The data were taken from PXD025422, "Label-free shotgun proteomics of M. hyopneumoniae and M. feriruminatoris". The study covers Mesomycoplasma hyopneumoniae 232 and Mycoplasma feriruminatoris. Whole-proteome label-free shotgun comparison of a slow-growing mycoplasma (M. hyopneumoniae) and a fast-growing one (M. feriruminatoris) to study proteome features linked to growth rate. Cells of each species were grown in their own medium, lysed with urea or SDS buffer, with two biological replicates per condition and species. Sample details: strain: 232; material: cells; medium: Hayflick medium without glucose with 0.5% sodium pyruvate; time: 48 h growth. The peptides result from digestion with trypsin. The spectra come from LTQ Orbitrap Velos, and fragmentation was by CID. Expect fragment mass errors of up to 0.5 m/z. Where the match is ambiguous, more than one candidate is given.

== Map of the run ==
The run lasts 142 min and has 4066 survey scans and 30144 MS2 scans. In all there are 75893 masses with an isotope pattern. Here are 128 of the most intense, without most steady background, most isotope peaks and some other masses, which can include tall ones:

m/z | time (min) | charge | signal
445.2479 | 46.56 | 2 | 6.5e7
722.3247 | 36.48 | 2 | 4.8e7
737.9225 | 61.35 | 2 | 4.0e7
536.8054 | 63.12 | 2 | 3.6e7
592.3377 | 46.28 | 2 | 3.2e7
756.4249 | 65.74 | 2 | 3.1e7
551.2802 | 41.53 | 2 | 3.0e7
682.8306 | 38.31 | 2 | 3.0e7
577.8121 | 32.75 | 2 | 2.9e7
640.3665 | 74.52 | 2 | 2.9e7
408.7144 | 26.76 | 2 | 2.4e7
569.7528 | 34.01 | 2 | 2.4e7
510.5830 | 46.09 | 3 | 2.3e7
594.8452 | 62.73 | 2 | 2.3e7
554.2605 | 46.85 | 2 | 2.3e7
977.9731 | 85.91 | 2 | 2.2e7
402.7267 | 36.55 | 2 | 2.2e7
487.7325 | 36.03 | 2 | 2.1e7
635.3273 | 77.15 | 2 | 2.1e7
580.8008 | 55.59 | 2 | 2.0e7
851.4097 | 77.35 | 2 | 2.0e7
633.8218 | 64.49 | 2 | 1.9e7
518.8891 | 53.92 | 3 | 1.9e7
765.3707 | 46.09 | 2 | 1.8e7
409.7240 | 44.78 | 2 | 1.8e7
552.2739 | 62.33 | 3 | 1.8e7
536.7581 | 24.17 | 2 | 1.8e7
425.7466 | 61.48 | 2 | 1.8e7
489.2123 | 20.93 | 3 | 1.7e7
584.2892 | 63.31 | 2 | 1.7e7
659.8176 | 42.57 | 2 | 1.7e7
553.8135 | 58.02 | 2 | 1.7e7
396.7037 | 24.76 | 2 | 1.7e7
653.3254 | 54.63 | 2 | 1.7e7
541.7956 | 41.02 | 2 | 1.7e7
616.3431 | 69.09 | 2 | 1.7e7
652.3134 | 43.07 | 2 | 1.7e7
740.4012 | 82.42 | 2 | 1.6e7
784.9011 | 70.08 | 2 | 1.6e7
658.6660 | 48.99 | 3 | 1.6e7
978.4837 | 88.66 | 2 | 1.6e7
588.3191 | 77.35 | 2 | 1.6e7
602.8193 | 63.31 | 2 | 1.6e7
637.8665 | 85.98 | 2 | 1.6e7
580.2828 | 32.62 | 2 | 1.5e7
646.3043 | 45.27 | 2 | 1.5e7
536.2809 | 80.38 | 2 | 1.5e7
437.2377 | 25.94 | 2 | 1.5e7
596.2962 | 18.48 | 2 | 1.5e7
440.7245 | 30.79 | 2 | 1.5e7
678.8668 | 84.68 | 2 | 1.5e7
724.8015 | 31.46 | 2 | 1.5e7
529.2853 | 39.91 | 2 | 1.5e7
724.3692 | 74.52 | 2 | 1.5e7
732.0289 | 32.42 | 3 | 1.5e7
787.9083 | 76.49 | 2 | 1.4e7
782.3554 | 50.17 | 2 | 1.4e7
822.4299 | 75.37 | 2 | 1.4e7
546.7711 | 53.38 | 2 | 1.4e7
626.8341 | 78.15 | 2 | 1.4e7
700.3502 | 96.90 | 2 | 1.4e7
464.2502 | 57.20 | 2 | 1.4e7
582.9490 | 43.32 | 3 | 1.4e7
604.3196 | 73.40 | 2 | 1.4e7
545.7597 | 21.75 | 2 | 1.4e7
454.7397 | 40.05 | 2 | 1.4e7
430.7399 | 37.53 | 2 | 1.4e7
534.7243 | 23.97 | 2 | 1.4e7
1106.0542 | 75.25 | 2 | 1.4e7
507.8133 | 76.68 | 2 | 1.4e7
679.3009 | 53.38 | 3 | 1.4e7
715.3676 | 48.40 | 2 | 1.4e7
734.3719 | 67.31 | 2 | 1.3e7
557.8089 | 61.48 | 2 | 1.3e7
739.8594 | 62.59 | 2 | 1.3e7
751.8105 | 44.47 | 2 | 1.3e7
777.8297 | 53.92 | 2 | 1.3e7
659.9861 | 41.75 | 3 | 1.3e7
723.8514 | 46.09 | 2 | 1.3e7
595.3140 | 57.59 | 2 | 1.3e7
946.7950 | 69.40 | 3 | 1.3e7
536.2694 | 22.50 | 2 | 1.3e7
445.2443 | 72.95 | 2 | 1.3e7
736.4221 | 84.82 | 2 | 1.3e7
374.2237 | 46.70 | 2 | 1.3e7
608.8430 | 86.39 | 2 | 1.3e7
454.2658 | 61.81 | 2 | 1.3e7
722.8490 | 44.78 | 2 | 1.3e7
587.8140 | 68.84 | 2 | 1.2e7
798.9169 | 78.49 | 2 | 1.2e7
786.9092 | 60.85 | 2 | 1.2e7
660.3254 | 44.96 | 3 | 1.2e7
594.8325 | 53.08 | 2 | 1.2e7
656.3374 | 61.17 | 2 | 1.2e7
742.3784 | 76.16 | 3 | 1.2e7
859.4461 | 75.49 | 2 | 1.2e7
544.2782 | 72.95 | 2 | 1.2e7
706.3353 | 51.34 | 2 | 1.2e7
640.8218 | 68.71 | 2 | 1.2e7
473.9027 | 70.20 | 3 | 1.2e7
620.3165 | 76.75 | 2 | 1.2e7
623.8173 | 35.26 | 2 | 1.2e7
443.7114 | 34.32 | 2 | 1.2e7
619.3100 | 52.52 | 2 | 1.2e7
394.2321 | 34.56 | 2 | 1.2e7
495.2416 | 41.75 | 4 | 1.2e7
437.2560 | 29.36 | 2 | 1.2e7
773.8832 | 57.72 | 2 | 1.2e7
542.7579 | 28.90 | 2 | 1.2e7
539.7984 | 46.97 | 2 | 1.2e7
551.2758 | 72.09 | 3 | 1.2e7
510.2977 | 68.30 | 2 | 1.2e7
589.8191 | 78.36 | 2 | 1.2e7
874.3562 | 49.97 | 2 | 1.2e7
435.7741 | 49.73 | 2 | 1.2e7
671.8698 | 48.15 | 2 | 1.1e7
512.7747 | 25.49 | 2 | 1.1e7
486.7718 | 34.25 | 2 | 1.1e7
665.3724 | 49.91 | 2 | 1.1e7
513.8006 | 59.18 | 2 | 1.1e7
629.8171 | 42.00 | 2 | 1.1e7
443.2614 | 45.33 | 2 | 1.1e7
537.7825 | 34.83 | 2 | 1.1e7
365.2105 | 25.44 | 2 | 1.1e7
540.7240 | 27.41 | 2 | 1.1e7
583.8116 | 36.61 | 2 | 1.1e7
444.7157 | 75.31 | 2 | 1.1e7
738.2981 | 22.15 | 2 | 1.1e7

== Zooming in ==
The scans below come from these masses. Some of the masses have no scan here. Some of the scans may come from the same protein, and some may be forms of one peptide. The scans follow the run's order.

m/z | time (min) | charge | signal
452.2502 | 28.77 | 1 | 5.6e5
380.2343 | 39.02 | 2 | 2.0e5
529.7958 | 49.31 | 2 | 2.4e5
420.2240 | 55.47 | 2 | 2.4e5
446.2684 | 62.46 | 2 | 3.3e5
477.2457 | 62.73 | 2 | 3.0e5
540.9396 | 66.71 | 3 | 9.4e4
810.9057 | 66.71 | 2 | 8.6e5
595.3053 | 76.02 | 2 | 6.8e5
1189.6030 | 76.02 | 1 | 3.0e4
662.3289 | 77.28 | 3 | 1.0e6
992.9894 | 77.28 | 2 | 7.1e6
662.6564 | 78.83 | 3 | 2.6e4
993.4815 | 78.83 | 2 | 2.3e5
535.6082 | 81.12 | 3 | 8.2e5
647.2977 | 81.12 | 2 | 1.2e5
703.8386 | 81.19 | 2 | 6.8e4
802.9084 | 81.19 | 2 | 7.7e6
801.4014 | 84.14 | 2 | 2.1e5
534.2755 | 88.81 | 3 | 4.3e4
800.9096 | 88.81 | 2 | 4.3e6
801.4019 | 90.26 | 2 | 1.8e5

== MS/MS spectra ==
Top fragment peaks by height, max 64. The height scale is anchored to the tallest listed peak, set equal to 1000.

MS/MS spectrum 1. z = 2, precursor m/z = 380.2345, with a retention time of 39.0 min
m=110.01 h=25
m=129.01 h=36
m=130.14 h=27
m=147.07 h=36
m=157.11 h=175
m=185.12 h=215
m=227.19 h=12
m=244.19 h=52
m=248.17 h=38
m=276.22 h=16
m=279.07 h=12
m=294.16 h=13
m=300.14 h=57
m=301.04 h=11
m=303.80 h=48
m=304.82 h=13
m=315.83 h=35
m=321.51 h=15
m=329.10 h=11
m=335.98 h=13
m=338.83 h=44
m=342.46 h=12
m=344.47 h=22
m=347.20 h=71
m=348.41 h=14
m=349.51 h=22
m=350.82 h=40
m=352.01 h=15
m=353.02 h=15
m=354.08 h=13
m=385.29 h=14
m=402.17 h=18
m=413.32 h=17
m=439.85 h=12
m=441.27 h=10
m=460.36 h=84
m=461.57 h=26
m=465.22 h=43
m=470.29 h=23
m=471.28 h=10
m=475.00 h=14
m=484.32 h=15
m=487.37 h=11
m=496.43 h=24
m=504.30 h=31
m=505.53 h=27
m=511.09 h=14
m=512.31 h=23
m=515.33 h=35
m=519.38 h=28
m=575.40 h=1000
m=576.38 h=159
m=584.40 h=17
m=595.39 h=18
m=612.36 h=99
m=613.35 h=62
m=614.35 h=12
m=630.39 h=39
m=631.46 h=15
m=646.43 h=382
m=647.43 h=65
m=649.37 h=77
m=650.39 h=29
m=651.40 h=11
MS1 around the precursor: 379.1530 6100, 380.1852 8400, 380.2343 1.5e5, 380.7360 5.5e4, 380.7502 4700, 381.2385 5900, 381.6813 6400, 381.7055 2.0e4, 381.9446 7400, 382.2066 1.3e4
Suggested sequence: LADLVTK, high
Source protein: Single-stranded DNA-binding protein (mhp522, Q600D3, Mesomycoplasma hyopneumoniae)
Peak identities: y1-H2O 129.01 | y1 147.07 | a2 157.11 | b2 185.12 | y2 248.17 | b3 300.14 | y3 347.20 | y4 460.36 | b5 512.31 | y5 575.40 | y5+i 576.38 | b6 613.35 | b6+i 614.35 | y6 646.43 | y6+i 647.43

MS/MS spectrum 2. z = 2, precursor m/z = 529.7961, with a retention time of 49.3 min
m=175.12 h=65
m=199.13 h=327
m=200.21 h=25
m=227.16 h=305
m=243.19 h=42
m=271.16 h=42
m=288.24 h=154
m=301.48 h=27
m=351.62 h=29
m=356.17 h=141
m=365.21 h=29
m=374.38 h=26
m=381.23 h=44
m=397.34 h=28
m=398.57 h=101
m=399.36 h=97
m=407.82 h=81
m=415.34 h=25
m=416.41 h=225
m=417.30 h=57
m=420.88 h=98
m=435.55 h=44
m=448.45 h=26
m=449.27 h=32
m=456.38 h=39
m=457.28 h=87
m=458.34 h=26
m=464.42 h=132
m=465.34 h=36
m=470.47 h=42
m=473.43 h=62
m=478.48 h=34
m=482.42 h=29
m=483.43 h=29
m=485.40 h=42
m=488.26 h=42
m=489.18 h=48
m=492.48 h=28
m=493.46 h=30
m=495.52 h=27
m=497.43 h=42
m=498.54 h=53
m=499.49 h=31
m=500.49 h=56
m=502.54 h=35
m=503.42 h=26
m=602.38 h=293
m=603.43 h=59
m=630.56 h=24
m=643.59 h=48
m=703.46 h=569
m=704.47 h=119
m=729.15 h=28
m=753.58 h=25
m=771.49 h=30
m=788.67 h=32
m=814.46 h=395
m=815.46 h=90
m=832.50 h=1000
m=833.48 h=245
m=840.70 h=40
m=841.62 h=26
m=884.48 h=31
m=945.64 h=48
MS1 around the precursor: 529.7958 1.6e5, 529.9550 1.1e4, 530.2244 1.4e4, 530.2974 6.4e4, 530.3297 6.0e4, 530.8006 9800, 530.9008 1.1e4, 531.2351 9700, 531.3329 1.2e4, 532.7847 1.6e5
Suggested sequence: LLETADQLR, high
Source protein: Single-stranded DNA-binding protein (mhp522, Q600D3, Mesomycoplasma hyopneumoniae)
Peak identities: y1 175.12 | a2 199.13 | b2 227.16 | y2 288.24 | b3 356.17 | y7-H2O²⁺ 407.82 | y3 416.41 | y3+i 417.30 | b4 457.28 | b4+i 458.34 | y8-H2O²⁺ 464.42 | y5 602.38 | y5+i 603.43 | y6 703.46 | y6+i 704.47 | b7 771.49 | y7-H2O 814.46 | y7 832.50 | y7+i 833.48 | b8 884.48 | y8 945.64

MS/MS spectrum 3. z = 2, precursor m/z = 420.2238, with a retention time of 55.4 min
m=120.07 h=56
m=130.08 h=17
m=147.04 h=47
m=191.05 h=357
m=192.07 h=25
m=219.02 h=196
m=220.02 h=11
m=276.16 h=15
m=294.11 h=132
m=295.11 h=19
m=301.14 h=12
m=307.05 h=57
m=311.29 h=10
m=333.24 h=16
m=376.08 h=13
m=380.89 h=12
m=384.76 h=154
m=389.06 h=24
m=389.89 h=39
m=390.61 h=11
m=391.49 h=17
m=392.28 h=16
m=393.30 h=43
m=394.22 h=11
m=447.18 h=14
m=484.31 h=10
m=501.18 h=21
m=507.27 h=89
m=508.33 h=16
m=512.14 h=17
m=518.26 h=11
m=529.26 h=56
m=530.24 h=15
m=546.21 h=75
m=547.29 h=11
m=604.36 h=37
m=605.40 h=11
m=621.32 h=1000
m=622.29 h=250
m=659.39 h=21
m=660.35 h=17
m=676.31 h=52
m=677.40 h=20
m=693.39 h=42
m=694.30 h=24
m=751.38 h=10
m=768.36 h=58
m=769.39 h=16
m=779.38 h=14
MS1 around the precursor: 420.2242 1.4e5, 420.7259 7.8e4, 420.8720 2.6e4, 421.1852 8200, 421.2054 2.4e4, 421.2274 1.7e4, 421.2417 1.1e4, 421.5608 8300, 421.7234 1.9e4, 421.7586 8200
Suggested sequence: AFNNVFK, high
Source protein: Uncharacterized protein (mhp493, Q600G2, Mesomycoplasma hyopneumoniae)
Peak identities: imm(F) 120.07 | y1 147.04 | a2 191.05 | b2 219.02 | y2 294.11 | y6²⁺ 384.76 | y3 393.30 | y3+i 394.22 | y4 507.27 | y4+i 508.33 | b5-NH3 529.26 | b5-NH3+i 530.24 | b5 546.21 | b5+i 547.29 | y5-NH3 604.36 | y5-NH3+i 605.40 | y5 621.32 | y5+i 622.29 | b6-NH3 676.31 | b6-NH3+i 677.40 | b6 693.39 | b6+i 694.30 | y6 768.36 | y6+i 769.39

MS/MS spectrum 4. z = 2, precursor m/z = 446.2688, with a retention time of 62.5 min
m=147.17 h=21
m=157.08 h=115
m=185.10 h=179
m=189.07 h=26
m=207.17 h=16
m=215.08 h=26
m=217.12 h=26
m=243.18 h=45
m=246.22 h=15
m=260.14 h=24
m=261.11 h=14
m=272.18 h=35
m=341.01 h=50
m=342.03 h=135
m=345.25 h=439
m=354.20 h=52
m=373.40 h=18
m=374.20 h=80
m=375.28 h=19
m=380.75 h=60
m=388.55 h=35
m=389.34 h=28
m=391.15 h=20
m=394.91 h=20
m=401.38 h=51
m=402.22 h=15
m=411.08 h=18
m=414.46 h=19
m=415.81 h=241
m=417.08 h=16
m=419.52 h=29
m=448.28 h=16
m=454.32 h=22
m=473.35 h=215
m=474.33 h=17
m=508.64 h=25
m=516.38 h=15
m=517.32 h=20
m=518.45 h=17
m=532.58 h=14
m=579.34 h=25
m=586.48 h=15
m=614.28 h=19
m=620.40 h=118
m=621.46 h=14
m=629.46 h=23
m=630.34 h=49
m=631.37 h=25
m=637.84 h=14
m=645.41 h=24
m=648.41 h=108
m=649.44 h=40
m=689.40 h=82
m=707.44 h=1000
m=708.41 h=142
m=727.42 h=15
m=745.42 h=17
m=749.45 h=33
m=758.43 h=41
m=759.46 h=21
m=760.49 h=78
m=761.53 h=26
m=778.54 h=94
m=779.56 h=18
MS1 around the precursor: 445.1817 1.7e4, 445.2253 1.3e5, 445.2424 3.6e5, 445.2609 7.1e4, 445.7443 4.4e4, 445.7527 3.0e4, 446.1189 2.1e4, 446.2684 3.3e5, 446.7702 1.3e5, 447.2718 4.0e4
Suggested sequence: LASFVNIK, high
Source protein: Single-stranded DNA-binding protein (mhp522, Q600D3, Mesomycoplasma hyopneumoniae)
Peak identities: y1 147.17 | a2 157.08 | b2 185.10 | y2-NH3 243.18 | y2 260.14 | b3 272.18 | y6-H2O²⁺ 345.25 | y6²⁺ 354.20 | y3 374.20 | y3+i 375.28 | y4 473.35 | y4+i 474.33 | y5 620.40 | y5+i 621.46 | y6-H2O 689.40 | y6 707.44 | y6+i 708.41 | y7-H2O 760.49 | y7 778.54 | y7+i 779.56

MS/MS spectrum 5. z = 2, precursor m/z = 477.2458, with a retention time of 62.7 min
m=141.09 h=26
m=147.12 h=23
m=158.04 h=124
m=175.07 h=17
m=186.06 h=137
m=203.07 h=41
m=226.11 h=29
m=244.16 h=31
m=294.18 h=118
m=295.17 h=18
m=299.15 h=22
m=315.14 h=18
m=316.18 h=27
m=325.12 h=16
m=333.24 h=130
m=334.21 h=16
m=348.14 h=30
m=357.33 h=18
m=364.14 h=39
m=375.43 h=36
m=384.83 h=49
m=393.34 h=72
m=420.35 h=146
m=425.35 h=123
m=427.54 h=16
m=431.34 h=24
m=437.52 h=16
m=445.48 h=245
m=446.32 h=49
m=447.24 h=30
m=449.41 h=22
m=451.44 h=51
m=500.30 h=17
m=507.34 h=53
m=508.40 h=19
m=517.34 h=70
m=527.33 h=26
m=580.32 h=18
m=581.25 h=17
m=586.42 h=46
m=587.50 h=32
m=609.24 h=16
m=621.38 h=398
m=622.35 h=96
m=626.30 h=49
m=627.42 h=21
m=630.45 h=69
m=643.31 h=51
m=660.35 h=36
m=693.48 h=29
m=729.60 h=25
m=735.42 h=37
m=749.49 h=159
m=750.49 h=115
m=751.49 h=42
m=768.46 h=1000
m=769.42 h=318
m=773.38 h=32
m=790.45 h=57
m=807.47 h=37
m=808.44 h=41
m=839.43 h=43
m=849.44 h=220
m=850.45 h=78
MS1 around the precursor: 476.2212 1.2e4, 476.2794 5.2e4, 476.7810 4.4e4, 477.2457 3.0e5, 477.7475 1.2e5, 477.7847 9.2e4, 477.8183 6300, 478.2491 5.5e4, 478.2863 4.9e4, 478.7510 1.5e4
Compared with scan 3, this peptide measures about 114.04 Da heavier. Shared peaks include that scan's y1, y2, y3, y4, y5, y6 and y6²⁺. Shifted by that mass: scan 3's b2 to 333.24 (b3 here), b5 to 660.35 (b6 here), b6 to 807.47 (b7 here).
Suggested sequence: NAFNNVFK, high
Source protein: Uncharacterized protein (mhp493, Q600G2, Mesomycoplasma hyopneumoniae)
Peak identities: y1 147.12 | a2 158.04 | b2 186.06 | y2 294.18 | b3-H2O 315.14 | b3-NH3 316.18 | b3 333.24 | y6²⁺ 384.83 | y3 393.34 | y7²⁺ 420.35 | b4 447.24 | y4 507.34 | y4+i 508.40 | y5 621.38 | y5+i 622.35 | b6-NH3 643.31 | b6 660.35 | y6 768.46 | y6+i 769.42 | b7-NH3 790.45 | b7 807.47 | y7 839.43

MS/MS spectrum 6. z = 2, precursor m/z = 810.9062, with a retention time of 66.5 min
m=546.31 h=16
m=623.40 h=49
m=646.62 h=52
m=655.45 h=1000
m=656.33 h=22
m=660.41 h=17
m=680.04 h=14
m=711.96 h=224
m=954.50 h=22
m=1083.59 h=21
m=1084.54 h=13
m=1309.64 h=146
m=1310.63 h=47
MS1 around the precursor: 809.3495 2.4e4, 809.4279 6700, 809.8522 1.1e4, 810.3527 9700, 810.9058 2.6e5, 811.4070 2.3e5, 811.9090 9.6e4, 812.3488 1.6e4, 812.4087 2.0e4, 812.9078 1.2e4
Suggested sequence: VVIPEEM[+15.9949]FNSGNIR, fairly high
Source protein: Uncharacterized protein (mhp493, Q600G2, Mesomycoplasma hyopneumoniae)
Peak identities: y5 546.31 | y11-H2O²⁺ 646.62 | y11²⁺ 655.45 | y6 660.41 | y12²⁺ 711.96 | y8 954.50 | y9 1083.59 | y9+i 1084.54 | y11 1309.64 | y11+i 1310.63

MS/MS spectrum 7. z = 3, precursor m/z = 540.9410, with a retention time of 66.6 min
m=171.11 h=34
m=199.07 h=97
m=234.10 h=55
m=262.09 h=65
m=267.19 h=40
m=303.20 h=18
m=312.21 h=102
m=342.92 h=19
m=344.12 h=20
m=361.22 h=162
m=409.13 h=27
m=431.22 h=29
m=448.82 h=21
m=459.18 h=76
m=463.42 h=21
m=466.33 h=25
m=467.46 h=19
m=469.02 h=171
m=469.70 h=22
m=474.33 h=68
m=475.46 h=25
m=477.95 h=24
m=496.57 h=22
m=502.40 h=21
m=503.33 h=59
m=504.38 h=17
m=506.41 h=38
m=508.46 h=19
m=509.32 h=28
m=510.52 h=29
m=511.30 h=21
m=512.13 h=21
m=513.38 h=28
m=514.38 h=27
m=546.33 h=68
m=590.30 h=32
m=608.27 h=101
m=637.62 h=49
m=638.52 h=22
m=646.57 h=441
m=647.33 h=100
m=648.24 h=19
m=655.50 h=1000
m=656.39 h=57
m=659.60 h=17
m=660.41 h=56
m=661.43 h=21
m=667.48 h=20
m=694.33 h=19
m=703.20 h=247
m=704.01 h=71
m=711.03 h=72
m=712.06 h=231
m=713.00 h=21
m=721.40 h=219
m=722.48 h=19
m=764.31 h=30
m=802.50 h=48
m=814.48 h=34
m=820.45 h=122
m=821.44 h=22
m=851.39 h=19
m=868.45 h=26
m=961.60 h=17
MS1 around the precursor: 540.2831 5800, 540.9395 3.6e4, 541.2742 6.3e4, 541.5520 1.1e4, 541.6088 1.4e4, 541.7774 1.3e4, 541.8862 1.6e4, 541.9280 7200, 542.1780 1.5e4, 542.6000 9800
Same neutral mass as scan 6, at another charge and at about the same time. Shared peaks include scan 6's y5, y6, y11²⁺ and y12²⁺.
Suggested sequence: VVIPEEM[+15.9949]FNSGNIR, high
Source protein: Uncharacterized protein (mhp493, Q600G2, Mesomycoplasma hyopneumoniae)
Peak identities: a2 171.11 | b2 199.07 | b3 312.21 | b4 409.13 | y4 459.18 | y8-H2O²⁺ or y8-NH3²⁺ 469.02 | y8²⁺ 477.95 | y5 546.33 | y11-H2O²⁺ 646.57 | y11²⁺ 655.50 | y6 660.41 | y6+i 661.43 | y12-H2O²⁺ or y12-NH3²⁺ 703.20 | y12²⁺ 712.06 | b7 814.48

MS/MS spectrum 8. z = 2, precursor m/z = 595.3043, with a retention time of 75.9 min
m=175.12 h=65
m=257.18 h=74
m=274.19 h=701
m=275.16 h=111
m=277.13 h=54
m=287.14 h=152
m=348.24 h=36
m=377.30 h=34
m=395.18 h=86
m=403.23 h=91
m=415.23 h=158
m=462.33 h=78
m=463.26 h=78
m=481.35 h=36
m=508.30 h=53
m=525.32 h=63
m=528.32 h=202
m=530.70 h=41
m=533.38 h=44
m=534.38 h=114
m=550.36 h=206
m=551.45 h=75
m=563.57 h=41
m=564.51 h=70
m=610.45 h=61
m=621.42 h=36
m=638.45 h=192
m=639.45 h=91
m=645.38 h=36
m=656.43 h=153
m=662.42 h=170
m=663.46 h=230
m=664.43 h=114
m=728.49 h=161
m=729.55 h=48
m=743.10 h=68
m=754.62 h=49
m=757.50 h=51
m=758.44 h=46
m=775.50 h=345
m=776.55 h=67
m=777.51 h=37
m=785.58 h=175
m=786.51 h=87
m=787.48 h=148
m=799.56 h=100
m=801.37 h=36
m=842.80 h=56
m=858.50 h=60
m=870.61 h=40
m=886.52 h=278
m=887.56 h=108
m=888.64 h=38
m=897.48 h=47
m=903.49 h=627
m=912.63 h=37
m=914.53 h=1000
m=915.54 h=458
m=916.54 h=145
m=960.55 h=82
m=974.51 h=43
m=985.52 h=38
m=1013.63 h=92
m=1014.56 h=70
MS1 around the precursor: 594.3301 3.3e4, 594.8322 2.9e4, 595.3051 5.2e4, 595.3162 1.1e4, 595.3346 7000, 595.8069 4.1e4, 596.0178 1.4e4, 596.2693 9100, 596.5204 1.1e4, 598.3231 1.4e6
Suggested sequence: FVGVMQIQGPN, high
Source protein: Uncharacterized protein (mhp493, Q600G2, Mesomycoplasma hyopneumoniae)
Peak identities: y3 287.14 | b4 403.23 | y4 415.23 | y5 528.32 | b5 534.38 | b6-NH3 645.38 | y6 656.43 | b6 662.42 | b7-H2O 757.50 | b7 775.50 | b7+i 776.55 | y7 787.48 | y8 886.52 | y8+i 887.56 | b8 903.49 | b9 960.55

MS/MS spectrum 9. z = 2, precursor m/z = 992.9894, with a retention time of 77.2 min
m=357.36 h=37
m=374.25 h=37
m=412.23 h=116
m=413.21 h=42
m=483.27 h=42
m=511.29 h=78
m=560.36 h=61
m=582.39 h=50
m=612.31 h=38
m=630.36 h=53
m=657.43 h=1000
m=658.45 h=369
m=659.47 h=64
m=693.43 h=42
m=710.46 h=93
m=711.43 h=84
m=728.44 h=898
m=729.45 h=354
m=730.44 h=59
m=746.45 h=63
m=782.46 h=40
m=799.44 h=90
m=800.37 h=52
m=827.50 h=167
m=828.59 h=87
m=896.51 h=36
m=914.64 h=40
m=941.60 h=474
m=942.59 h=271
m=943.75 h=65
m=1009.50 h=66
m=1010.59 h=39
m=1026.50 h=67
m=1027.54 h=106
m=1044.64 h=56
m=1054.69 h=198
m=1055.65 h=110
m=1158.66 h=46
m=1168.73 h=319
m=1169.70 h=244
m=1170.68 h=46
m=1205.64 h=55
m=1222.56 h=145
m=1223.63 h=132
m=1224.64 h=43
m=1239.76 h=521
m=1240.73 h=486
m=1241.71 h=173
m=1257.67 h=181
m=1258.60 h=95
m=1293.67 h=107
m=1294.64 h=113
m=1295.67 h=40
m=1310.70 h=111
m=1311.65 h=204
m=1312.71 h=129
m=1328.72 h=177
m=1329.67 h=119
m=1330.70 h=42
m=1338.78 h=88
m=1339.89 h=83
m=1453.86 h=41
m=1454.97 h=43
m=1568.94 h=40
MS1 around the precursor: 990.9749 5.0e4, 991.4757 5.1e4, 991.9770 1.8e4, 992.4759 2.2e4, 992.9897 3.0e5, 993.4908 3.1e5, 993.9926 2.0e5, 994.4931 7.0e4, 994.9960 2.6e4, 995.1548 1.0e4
Suggested sequence: GTGDSNDVANLNVAPWQVK, high
Source protein: Uncharacterized protein (mhp493, Q600G2, Mesomycoplasma hyopneumoniae)
Peak identities: y3-NH3 357.36 | y3 374.25 | y4 560.36 | b7-NH3 630.36 | y5 657.43 | y5+i 658.45 | y6-H2O 710.46 | y6 728.44 | y6+i 729.45 | b8 746.45 | b9-H2O 799.44 | y7 827.50 | y7+i 828.59 | y8 941.60 | y8+i 942.59 | b11-H2O 1026.50 | b11-NH3 1027.54 | b11 1044.64 | y9 1054.69 | y9+i 1055.65 | b12 1158.66 | y10 1168.73 | y10+i 1169.70 | y11 1239.76 | y11+i 1240.73 | b13 1257.67 | b13+i 1258.60 | b14-H2O 1310.70 | b14-NH3 1311.65 | b14-NH3+i 1312.71 | b14 1328.72 | b14+i 1329.67 | y12 1338.78 | y12+i 1339.89 | y13 1453.86 | y13+i 1454.97

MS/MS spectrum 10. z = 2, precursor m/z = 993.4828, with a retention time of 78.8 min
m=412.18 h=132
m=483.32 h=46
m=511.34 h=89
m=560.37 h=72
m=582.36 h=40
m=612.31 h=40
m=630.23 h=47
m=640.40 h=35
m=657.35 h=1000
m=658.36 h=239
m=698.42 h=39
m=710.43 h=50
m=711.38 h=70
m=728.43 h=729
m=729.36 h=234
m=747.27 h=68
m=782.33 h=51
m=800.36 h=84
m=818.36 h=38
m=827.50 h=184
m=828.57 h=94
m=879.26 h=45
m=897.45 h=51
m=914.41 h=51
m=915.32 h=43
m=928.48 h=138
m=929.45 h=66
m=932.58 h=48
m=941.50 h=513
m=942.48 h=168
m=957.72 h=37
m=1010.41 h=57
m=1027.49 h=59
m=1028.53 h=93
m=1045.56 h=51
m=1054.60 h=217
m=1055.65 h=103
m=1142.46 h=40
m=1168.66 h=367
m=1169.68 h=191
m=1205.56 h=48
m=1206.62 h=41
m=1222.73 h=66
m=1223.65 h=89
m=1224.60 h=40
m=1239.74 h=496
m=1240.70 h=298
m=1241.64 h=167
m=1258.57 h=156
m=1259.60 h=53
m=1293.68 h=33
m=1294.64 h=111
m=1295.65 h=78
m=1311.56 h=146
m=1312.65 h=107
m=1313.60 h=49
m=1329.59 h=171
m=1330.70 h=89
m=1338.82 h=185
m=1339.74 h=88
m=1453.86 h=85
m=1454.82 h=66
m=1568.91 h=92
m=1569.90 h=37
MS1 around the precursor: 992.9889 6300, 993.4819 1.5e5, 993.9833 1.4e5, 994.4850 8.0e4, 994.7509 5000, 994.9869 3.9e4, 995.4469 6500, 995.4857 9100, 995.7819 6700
Against scan 9, the neutral mass is about 0.99 Da heavier. Recurring here: that scan's y6, y7, y8, y9, y10, y11, y12 and y13.
Suggested sequence: GTGDSN[+0.9840]DVANLNVAPWQVK, fairly high
Source protein: Uncharacterized protein (mhp493, Q600G2, Mesomycoplasma hyopneumoniae)
Peak identities: y4 560.37 | b7-H2O 630.23 | y5-NH3 640.40 | y5 657.35 | y5+i 658.36 | y6-H2O 710.43 | y6-NH3 711.38 | y6 728.43 | b8 747.27 | b9-H2O 800.36 | b9 818.36 | y7 827.50 | b10-H2O 914.41 | y8 941.50 | y8+i 942.48 | b11-H2O 1027.49 | b11-NH3 1028.53 | b11 1045.56 | y9 1054.60 | y9+i 1055.65 | b12-NH3 1142.46 | y10 1168.66 | y10+i 1169.68 | y11-NH3 1222.73 | y11 1239.74 | y11+i 1240.70 | b13 1258.57 | b13+i 1259.60 | b14-H2O 1311.56 | b14-H2O+i 1312.65 | b14 1329.59 | b14+i 1330.70 | y12 1338.82 | y12+i 1339.74 | y13 1453.86 | y13+i 1454.82 | y14 1568.91 | y14+i 1569.90

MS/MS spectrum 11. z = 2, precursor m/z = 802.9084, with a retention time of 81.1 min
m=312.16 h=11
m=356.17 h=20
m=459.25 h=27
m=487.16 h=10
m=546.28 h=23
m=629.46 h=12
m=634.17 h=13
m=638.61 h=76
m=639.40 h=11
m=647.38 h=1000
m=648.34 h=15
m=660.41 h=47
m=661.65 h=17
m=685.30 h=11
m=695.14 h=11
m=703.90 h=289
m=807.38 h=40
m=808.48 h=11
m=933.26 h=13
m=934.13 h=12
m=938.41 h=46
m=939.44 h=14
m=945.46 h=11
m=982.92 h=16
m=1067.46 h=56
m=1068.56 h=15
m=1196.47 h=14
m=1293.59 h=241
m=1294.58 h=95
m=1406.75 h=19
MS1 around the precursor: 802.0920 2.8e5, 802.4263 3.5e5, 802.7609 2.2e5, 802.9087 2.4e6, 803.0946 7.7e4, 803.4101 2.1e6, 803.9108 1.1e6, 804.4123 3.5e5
Relative to scan 6, the neutral mass is about 16.00 Da lighter. Shared peaks include that scan's y5 and y6. Shifted by that mass, divided by the ion's charge: scan 6's y8 to 938.41, y9 to 1067.46, y11 to 1293.59, y11²⁺ to 647.38, y12²⁺ to 703.90.
Suggested sequence: VVIPEEMFNSGNIR, high
Source protein: Uncharacterized protein (mhp493, Q600G2, Mesomycoplasma hyopneumoniae)
Peak identities: b3 312.16 | y4 459.25 | y5 546.28 | y11²⁺ 647.38 | y6 660.41 | y12²⁺ 703.90 | y7 807.38 | y7+i 808.48 | y8 938.41 | y8+i 939.44 | b8 945.46 | y9 1067.46 | y9+i 1068.56 | y11 1293.59 | y11+i 1294.58

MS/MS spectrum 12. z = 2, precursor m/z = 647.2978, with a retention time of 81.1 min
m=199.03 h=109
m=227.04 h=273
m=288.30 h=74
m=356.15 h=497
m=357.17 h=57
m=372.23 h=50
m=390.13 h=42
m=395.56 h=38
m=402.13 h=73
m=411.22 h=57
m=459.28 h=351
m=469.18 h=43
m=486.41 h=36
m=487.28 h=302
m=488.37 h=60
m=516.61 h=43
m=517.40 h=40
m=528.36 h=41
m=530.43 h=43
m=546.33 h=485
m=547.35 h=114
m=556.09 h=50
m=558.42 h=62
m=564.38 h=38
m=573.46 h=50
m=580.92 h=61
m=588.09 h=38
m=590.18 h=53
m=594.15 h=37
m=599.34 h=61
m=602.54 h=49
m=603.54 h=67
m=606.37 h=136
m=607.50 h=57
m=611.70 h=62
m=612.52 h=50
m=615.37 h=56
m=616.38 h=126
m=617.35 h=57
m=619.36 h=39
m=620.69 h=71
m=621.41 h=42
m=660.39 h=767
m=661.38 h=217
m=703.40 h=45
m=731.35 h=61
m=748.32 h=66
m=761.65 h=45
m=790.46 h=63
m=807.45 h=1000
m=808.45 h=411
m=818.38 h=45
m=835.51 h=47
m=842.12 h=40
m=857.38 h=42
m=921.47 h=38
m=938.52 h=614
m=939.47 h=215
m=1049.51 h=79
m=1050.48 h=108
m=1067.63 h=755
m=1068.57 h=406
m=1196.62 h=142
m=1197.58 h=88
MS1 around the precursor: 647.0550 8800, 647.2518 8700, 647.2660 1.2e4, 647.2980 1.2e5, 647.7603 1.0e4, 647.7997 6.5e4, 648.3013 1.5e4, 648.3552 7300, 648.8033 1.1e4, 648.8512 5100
Against scan 11, the neutral mass is about 311.22 Da lighter. Shared peaks include scan 11's y4, y5, y6, y7, y8 and y9.
Suggested sequence: PEEMFNSGNIR, high
Source protein: Uncharacterized protein (mhp493, Q600G2, Mesomycoplasma hyopneumoniae)
Peak identities: a2 199.03 | b2 227.04 | y2 288.30 | b3 356.15 | b3+i 357.17 | y4 459.28 | b4-H2O 469.18 | b4 487.28 | b4+i 488.37 | y5-H2O 528.36 | y5 546.33 | y5+i 547.35 | a5 606.37 | b5-H2O 616.38 | b5-H2O+i 617.35 | y6 660.39 | y6+i 661.38 | b6-NH3 731.35 | b6 748.32 | y7-NH3 790.46 | y7 807.45 | y7+i 808.45 | b7-NH3 818.38 | b7 835.51 | y8-NH3 921.47 | y8 938.52 | y8+i 939.47 | y9-H2O 1049.51 | y9-NH3 1050.48 | y9 1067.63 | y9+i 1068.57 | y10 1196.62 | y10+i 1197.58

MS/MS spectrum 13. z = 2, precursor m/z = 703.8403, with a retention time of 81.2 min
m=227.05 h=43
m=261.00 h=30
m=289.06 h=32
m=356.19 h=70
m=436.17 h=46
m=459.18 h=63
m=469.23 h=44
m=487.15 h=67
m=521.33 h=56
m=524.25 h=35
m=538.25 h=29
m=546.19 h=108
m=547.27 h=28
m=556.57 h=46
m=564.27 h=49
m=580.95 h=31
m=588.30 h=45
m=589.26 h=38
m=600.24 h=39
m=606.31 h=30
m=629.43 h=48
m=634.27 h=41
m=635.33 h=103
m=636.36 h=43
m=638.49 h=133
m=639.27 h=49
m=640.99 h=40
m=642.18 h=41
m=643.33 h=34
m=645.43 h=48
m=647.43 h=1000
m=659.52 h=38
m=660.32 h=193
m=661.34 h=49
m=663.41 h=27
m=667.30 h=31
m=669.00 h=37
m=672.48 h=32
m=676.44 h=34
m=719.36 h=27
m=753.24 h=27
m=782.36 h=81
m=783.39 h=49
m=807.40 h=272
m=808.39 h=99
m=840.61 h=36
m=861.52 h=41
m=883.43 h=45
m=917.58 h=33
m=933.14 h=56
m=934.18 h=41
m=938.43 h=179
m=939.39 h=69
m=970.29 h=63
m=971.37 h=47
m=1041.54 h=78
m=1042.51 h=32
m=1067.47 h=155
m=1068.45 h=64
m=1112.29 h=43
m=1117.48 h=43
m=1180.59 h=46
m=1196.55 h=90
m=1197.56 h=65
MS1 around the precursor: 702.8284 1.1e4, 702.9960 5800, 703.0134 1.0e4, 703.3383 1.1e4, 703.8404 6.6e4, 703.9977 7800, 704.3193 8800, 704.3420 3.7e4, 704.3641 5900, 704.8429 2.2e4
Compared with scan 12, the neutral mass is about 113.08 Da heavier. Shared peaks include that scan's y4, y5, y6, y7, y8, y9 and y10. Shifted by that mass: scan 12's b3 to 469.23 (b4 here), b4 to 600.24 (b5 here).
Suggested sequence: IPEEMFNSGNIR, high
Source protein: Uncharacterized protein (mhp493, Q600G2, Mesomycoplasma hyopneumoniae)
Peak identities: y4 459.18 | b4 469.23 | y5 546.19 | y5+i 547.27 | b5 600.24 | y11-H2O²⁺ 638.49 | y11²⁺ 647.43 | y6 660.32 | y6+i 661.34 | a6 719.36 | y7 807.40 | y7+i 808.39 | y8 938.43 | y8+i 939.39 | y9 1067.47 | y9+i 1068.45 | y10 1196.55 | y10+i 1197.56

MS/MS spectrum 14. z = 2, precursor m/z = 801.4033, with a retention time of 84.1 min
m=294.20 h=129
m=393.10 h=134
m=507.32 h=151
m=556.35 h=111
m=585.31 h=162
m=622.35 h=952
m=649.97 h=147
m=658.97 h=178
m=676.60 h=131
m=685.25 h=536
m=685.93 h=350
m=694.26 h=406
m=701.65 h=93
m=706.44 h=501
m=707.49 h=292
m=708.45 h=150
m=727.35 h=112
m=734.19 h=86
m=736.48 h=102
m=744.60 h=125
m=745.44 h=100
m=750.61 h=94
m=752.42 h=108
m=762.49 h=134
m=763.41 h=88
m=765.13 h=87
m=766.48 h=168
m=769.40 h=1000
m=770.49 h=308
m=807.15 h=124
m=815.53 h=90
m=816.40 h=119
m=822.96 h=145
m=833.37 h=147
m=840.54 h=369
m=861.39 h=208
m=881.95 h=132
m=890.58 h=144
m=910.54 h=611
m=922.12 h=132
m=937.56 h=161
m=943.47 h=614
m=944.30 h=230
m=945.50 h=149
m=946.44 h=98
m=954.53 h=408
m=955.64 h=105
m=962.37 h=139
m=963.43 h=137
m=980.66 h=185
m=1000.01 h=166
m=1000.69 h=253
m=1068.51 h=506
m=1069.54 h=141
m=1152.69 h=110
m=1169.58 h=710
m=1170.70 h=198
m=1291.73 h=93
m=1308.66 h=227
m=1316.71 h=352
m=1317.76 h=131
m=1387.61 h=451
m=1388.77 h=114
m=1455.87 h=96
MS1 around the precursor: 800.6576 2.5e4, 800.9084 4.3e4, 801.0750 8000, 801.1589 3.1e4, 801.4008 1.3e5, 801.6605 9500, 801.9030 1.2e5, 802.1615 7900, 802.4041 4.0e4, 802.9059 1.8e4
Compared with scan 5, the neutral mass is about 648.31 Da heavier. The peaks in common include that scan's y2 and y4. Shifted by that mass: scan 5's b6 to 1308.66 (b12 here).
Suggested sequence: TIAFTNNAFN[+0.9840]NVFK, fairly high; or TIAFTNNAFNN[+0.9840]VFK, very low
Too few site-determining ions to place the modification firmly.
Source protein: Uncharacterized protein (mhp493, Q600G2, Mesomycoplasma hyopneumoniae)
Peak identities (first sequence): y2 294.20 | y4 507.32 | y10²⁺ 585.31 | y5 622.35 | y11²⁺ 658.97 | y12²⁺ 694.26 | y6-NH3 752.42 | b7 762.49 | y6 769.40 | y6+i 770.49 | b8-H2O 815.53 | b8-NH3 816.40 | b8 833.37 | y7 840.54 | y8 954.53 | y8+i 955.64 | b9 980.66 | y9 1068.51 | y9+i 1069.54 | y10 1169.58 | y10+i 1170.70 | b12 1308.66 | y11 1316.71 | y11+i 1317.76 | y12 1387.61 | y12+i 1388.77

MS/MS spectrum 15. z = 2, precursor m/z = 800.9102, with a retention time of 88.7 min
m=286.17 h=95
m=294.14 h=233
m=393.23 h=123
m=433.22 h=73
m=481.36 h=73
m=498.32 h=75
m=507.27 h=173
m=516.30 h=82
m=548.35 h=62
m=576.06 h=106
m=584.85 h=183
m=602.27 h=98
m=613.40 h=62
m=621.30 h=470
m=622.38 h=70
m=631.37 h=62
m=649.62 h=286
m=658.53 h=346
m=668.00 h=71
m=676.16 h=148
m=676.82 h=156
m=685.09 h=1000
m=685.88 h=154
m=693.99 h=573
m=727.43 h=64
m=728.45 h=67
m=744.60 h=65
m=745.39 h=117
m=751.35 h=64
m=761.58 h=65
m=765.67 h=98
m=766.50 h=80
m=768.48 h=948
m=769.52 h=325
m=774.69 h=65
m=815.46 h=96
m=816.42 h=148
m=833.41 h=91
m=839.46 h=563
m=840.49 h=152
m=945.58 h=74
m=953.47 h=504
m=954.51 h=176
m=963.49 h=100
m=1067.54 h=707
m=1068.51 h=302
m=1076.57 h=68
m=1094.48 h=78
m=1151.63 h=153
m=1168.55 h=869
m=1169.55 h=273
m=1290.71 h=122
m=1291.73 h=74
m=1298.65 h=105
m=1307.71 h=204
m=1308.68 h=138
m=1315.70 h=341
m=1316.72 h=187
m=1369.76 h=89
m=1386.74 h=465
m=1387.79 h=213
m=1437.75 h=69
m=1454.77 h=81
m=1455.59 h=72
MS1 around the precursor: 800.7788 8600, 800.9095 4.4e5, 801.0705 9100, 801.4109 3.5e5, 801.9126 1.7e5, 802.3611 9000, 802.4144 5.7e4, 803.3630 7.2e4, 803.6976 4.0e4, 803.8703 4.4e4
Relative to scan 14, the neutral mass is about 0.99 Da lighter. The peaks in common include scan 14's b8, y2, y4, y10²⁺, y11²⁺ and y12²⁺.
Suggested sequence: TIAFTNNAFNNVFK, high
Source protein: Uncharacterized protein (mhp493, Q600G2, Mesomycoplasma hyopneumoniae)
Peak identities: b3 286.17 | y2 294.14 | y3 393.23 | b4 433.22 | y4 507.27 | b5-H2O 516.30 | y10²⁺ 584.85 | y5 621.30 | y5+i 622.38 | b6-NH3 631.37 | y11²⁺ 658.53 | y12²⁺ 693.99 | b7-NH3 745.39 | y6-NH3 751.35 | y6 768.48 | y6+i 769.52 | b8-H2O 815.46 | b8-NH3 816.42 | b8 833.41 | y7 839.46 | y7+i 840.49 | y8 953.47 | y8+i 954.51 | b9-NH3 963.49 | y9 1067.54 | y9+i 1068.51 | b10-H2O 1076.57 | b10 1094.48 | y10-NH3 1151.63 | y10 1168.55 | y10+i 1169.55 | b12-NH3 1290.71 | b12-NH3+i 1291.73 | y11-NH3 1298.65 | b12 1307.71 | b12+i 1308.68 | y11 1315.70 | y11+i 1316.72 | y12 1386.74 | y12+i 1387.79 | b13-NH3 1437.75 | b13 1454.77 | b13+i 1455.59

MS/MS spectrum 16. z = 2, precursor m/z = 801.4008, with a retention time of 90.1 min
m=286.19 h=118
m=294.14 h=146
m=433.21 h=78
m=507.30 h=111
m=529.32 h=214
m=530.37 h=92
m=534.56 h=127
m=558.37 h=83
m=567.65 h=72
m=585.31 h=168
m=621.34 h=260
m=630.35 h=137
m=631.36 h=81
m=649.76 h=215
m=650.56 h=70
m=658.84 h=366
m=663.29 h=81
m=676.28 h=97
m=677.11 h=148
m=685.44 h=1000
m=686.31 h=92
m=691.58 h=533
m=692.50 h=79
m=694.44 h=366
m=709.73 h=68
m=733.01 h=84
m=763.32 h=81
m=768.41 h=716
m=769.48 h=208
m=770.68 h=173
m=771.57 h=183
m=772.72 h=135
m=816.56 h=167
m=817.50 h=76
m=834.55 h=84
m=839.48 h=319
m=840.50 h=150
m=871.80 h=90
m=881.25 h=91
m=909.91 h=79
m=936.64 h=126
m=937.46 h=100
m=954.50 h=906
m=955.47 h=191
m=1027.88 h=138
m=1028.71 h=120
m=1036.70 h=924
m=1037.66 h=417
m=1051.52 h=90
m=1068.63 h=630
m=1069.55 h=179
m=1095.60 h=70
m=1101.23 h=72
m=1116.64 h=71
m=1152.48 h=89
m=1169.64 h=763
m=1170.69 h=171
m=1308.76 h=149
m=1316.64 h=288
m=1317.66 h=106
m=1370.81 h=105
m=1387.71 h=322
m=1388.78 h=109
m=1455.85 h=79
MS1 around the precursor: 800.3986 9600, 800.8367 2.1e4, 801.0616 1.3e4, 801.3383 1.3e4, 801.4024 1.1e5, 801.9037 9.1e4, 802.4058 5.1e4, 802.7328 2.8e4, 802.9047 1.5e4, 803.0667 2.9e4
The same precursor as scan 14, but 6 min later. A modification may sit on another residue here, which would move the fragments between the two sites. The peaks in common include that scan's y8, y9, y10, y10²⁺, y11, y11²⁺, y12 and y12²⁺.
Suggested sequence: TIAFTNN[+0.9840]AFNNVFK, high
Source protein: Uncharacterized protein (mhp493, Q600G2, Mesomycoplasma hyopneumoniae)
Peak identities: b3 286.19 | y2 294.14 | b4 433.21 | y4 507.30 | y10²⁺ 585.31 | y5 621.34 | b6-H2O 630.35 | y11²⁺ 658.84 | y12-H2O²⁺ 685.44 | y12²⁺ 694.44 | b7 763.32 | y6 768.41 | y6+i 769.48 | b8 834.55 | y7 839.48 | y7+i 840.50 | y8 954.50 | y8+i 955.47 | y9-NH3 1051.52 | y9 1068.63 | y9+i 1069.55 | b10 1095.60 | y10 1169.64 | y10+i 1170.69 | b12 1308.76 | y11 1316.64 | y11+i 1317.66 | y12 1387.71 | y12+i 1388.78 | b13 1455.85

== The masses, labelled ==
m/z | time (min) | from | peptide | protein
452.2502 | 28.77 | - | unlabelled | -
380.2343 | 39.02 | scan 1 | LADLVTK | mhp522
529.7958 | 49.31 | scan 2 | LLETADQLR | mhp522
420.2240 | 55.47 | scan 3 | AFNNVFK | mhp493
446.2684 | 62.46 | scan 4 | LASFVNIK | mhp522
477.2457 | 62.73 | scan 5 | NAFNNVFK | mhp493
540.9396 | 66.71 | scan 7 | VVIPEEM[+15.9949]FNSGNIR | mhp493
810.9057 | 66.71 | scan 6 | VVIPEEM[+15.9949]FNSGNIR | mhp493
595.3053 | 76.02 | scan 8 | FVGVMQIQGPN | mhp493
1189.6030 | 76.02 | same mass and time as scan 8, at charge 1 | FVGVMQIQGPN | mhp493
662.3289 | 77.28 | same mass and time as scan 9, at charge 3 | GTGDSNDVANLNVAPWQVK | mhp493
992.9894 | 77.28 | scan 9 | GTGDSNDVANLNVAPWQVK | mhp493
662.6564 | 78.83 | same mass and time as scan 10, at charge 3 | GTGDSN[+0.9840]DVANLNVAPWQVK | mhp493
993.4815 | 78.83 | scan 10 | GTGDSN[+0.9840]DVANLNVAPWQVK | mhp493
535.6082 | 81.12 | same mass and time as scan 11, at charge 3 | VVIPEEMFNSGNIR | mhp493
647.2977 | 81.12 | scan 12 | PEEMFNSGNIR | mhp493
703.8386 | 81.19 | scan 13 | IPEEMFNSGNIR | mhp493
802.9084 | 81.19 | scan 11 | VVIPEEMFNSGNIR | mhp493
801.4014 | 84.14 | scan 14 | TIAFTNNAFN[+0.9840]NVFK (site uncertain) | mhp493
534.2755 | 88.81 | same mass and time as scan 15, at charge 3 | TIAFTNNAFNNVFK | mhp493
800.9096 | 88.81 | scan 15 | TIAFTNNAFNNVFK | mhp493
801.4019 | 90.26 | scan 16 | TIAFTNN[+0.9840]AFNNVFK | mhp493

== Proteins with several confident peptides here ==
- Scans 1, 2 and 4: 3 peptides of Single-stranded DNA-binding protein (mhp522, Q600D3, Mesomycoplasma hyopneumoniae). These scans cover residues 15-22, 60-66 and 96-104 of its 150 residues.
- Scans 3, 5, 6, 7, 8, 9, 10, 11, 12, 13, 14, 15 and 16: 8 peptides of Uncharacterized protein (mhp493, Q600G2, Mesomycoplasma hyopneumoniae). These scans cover residues 1795-1819 and 1837-1869 of its 1879 residues.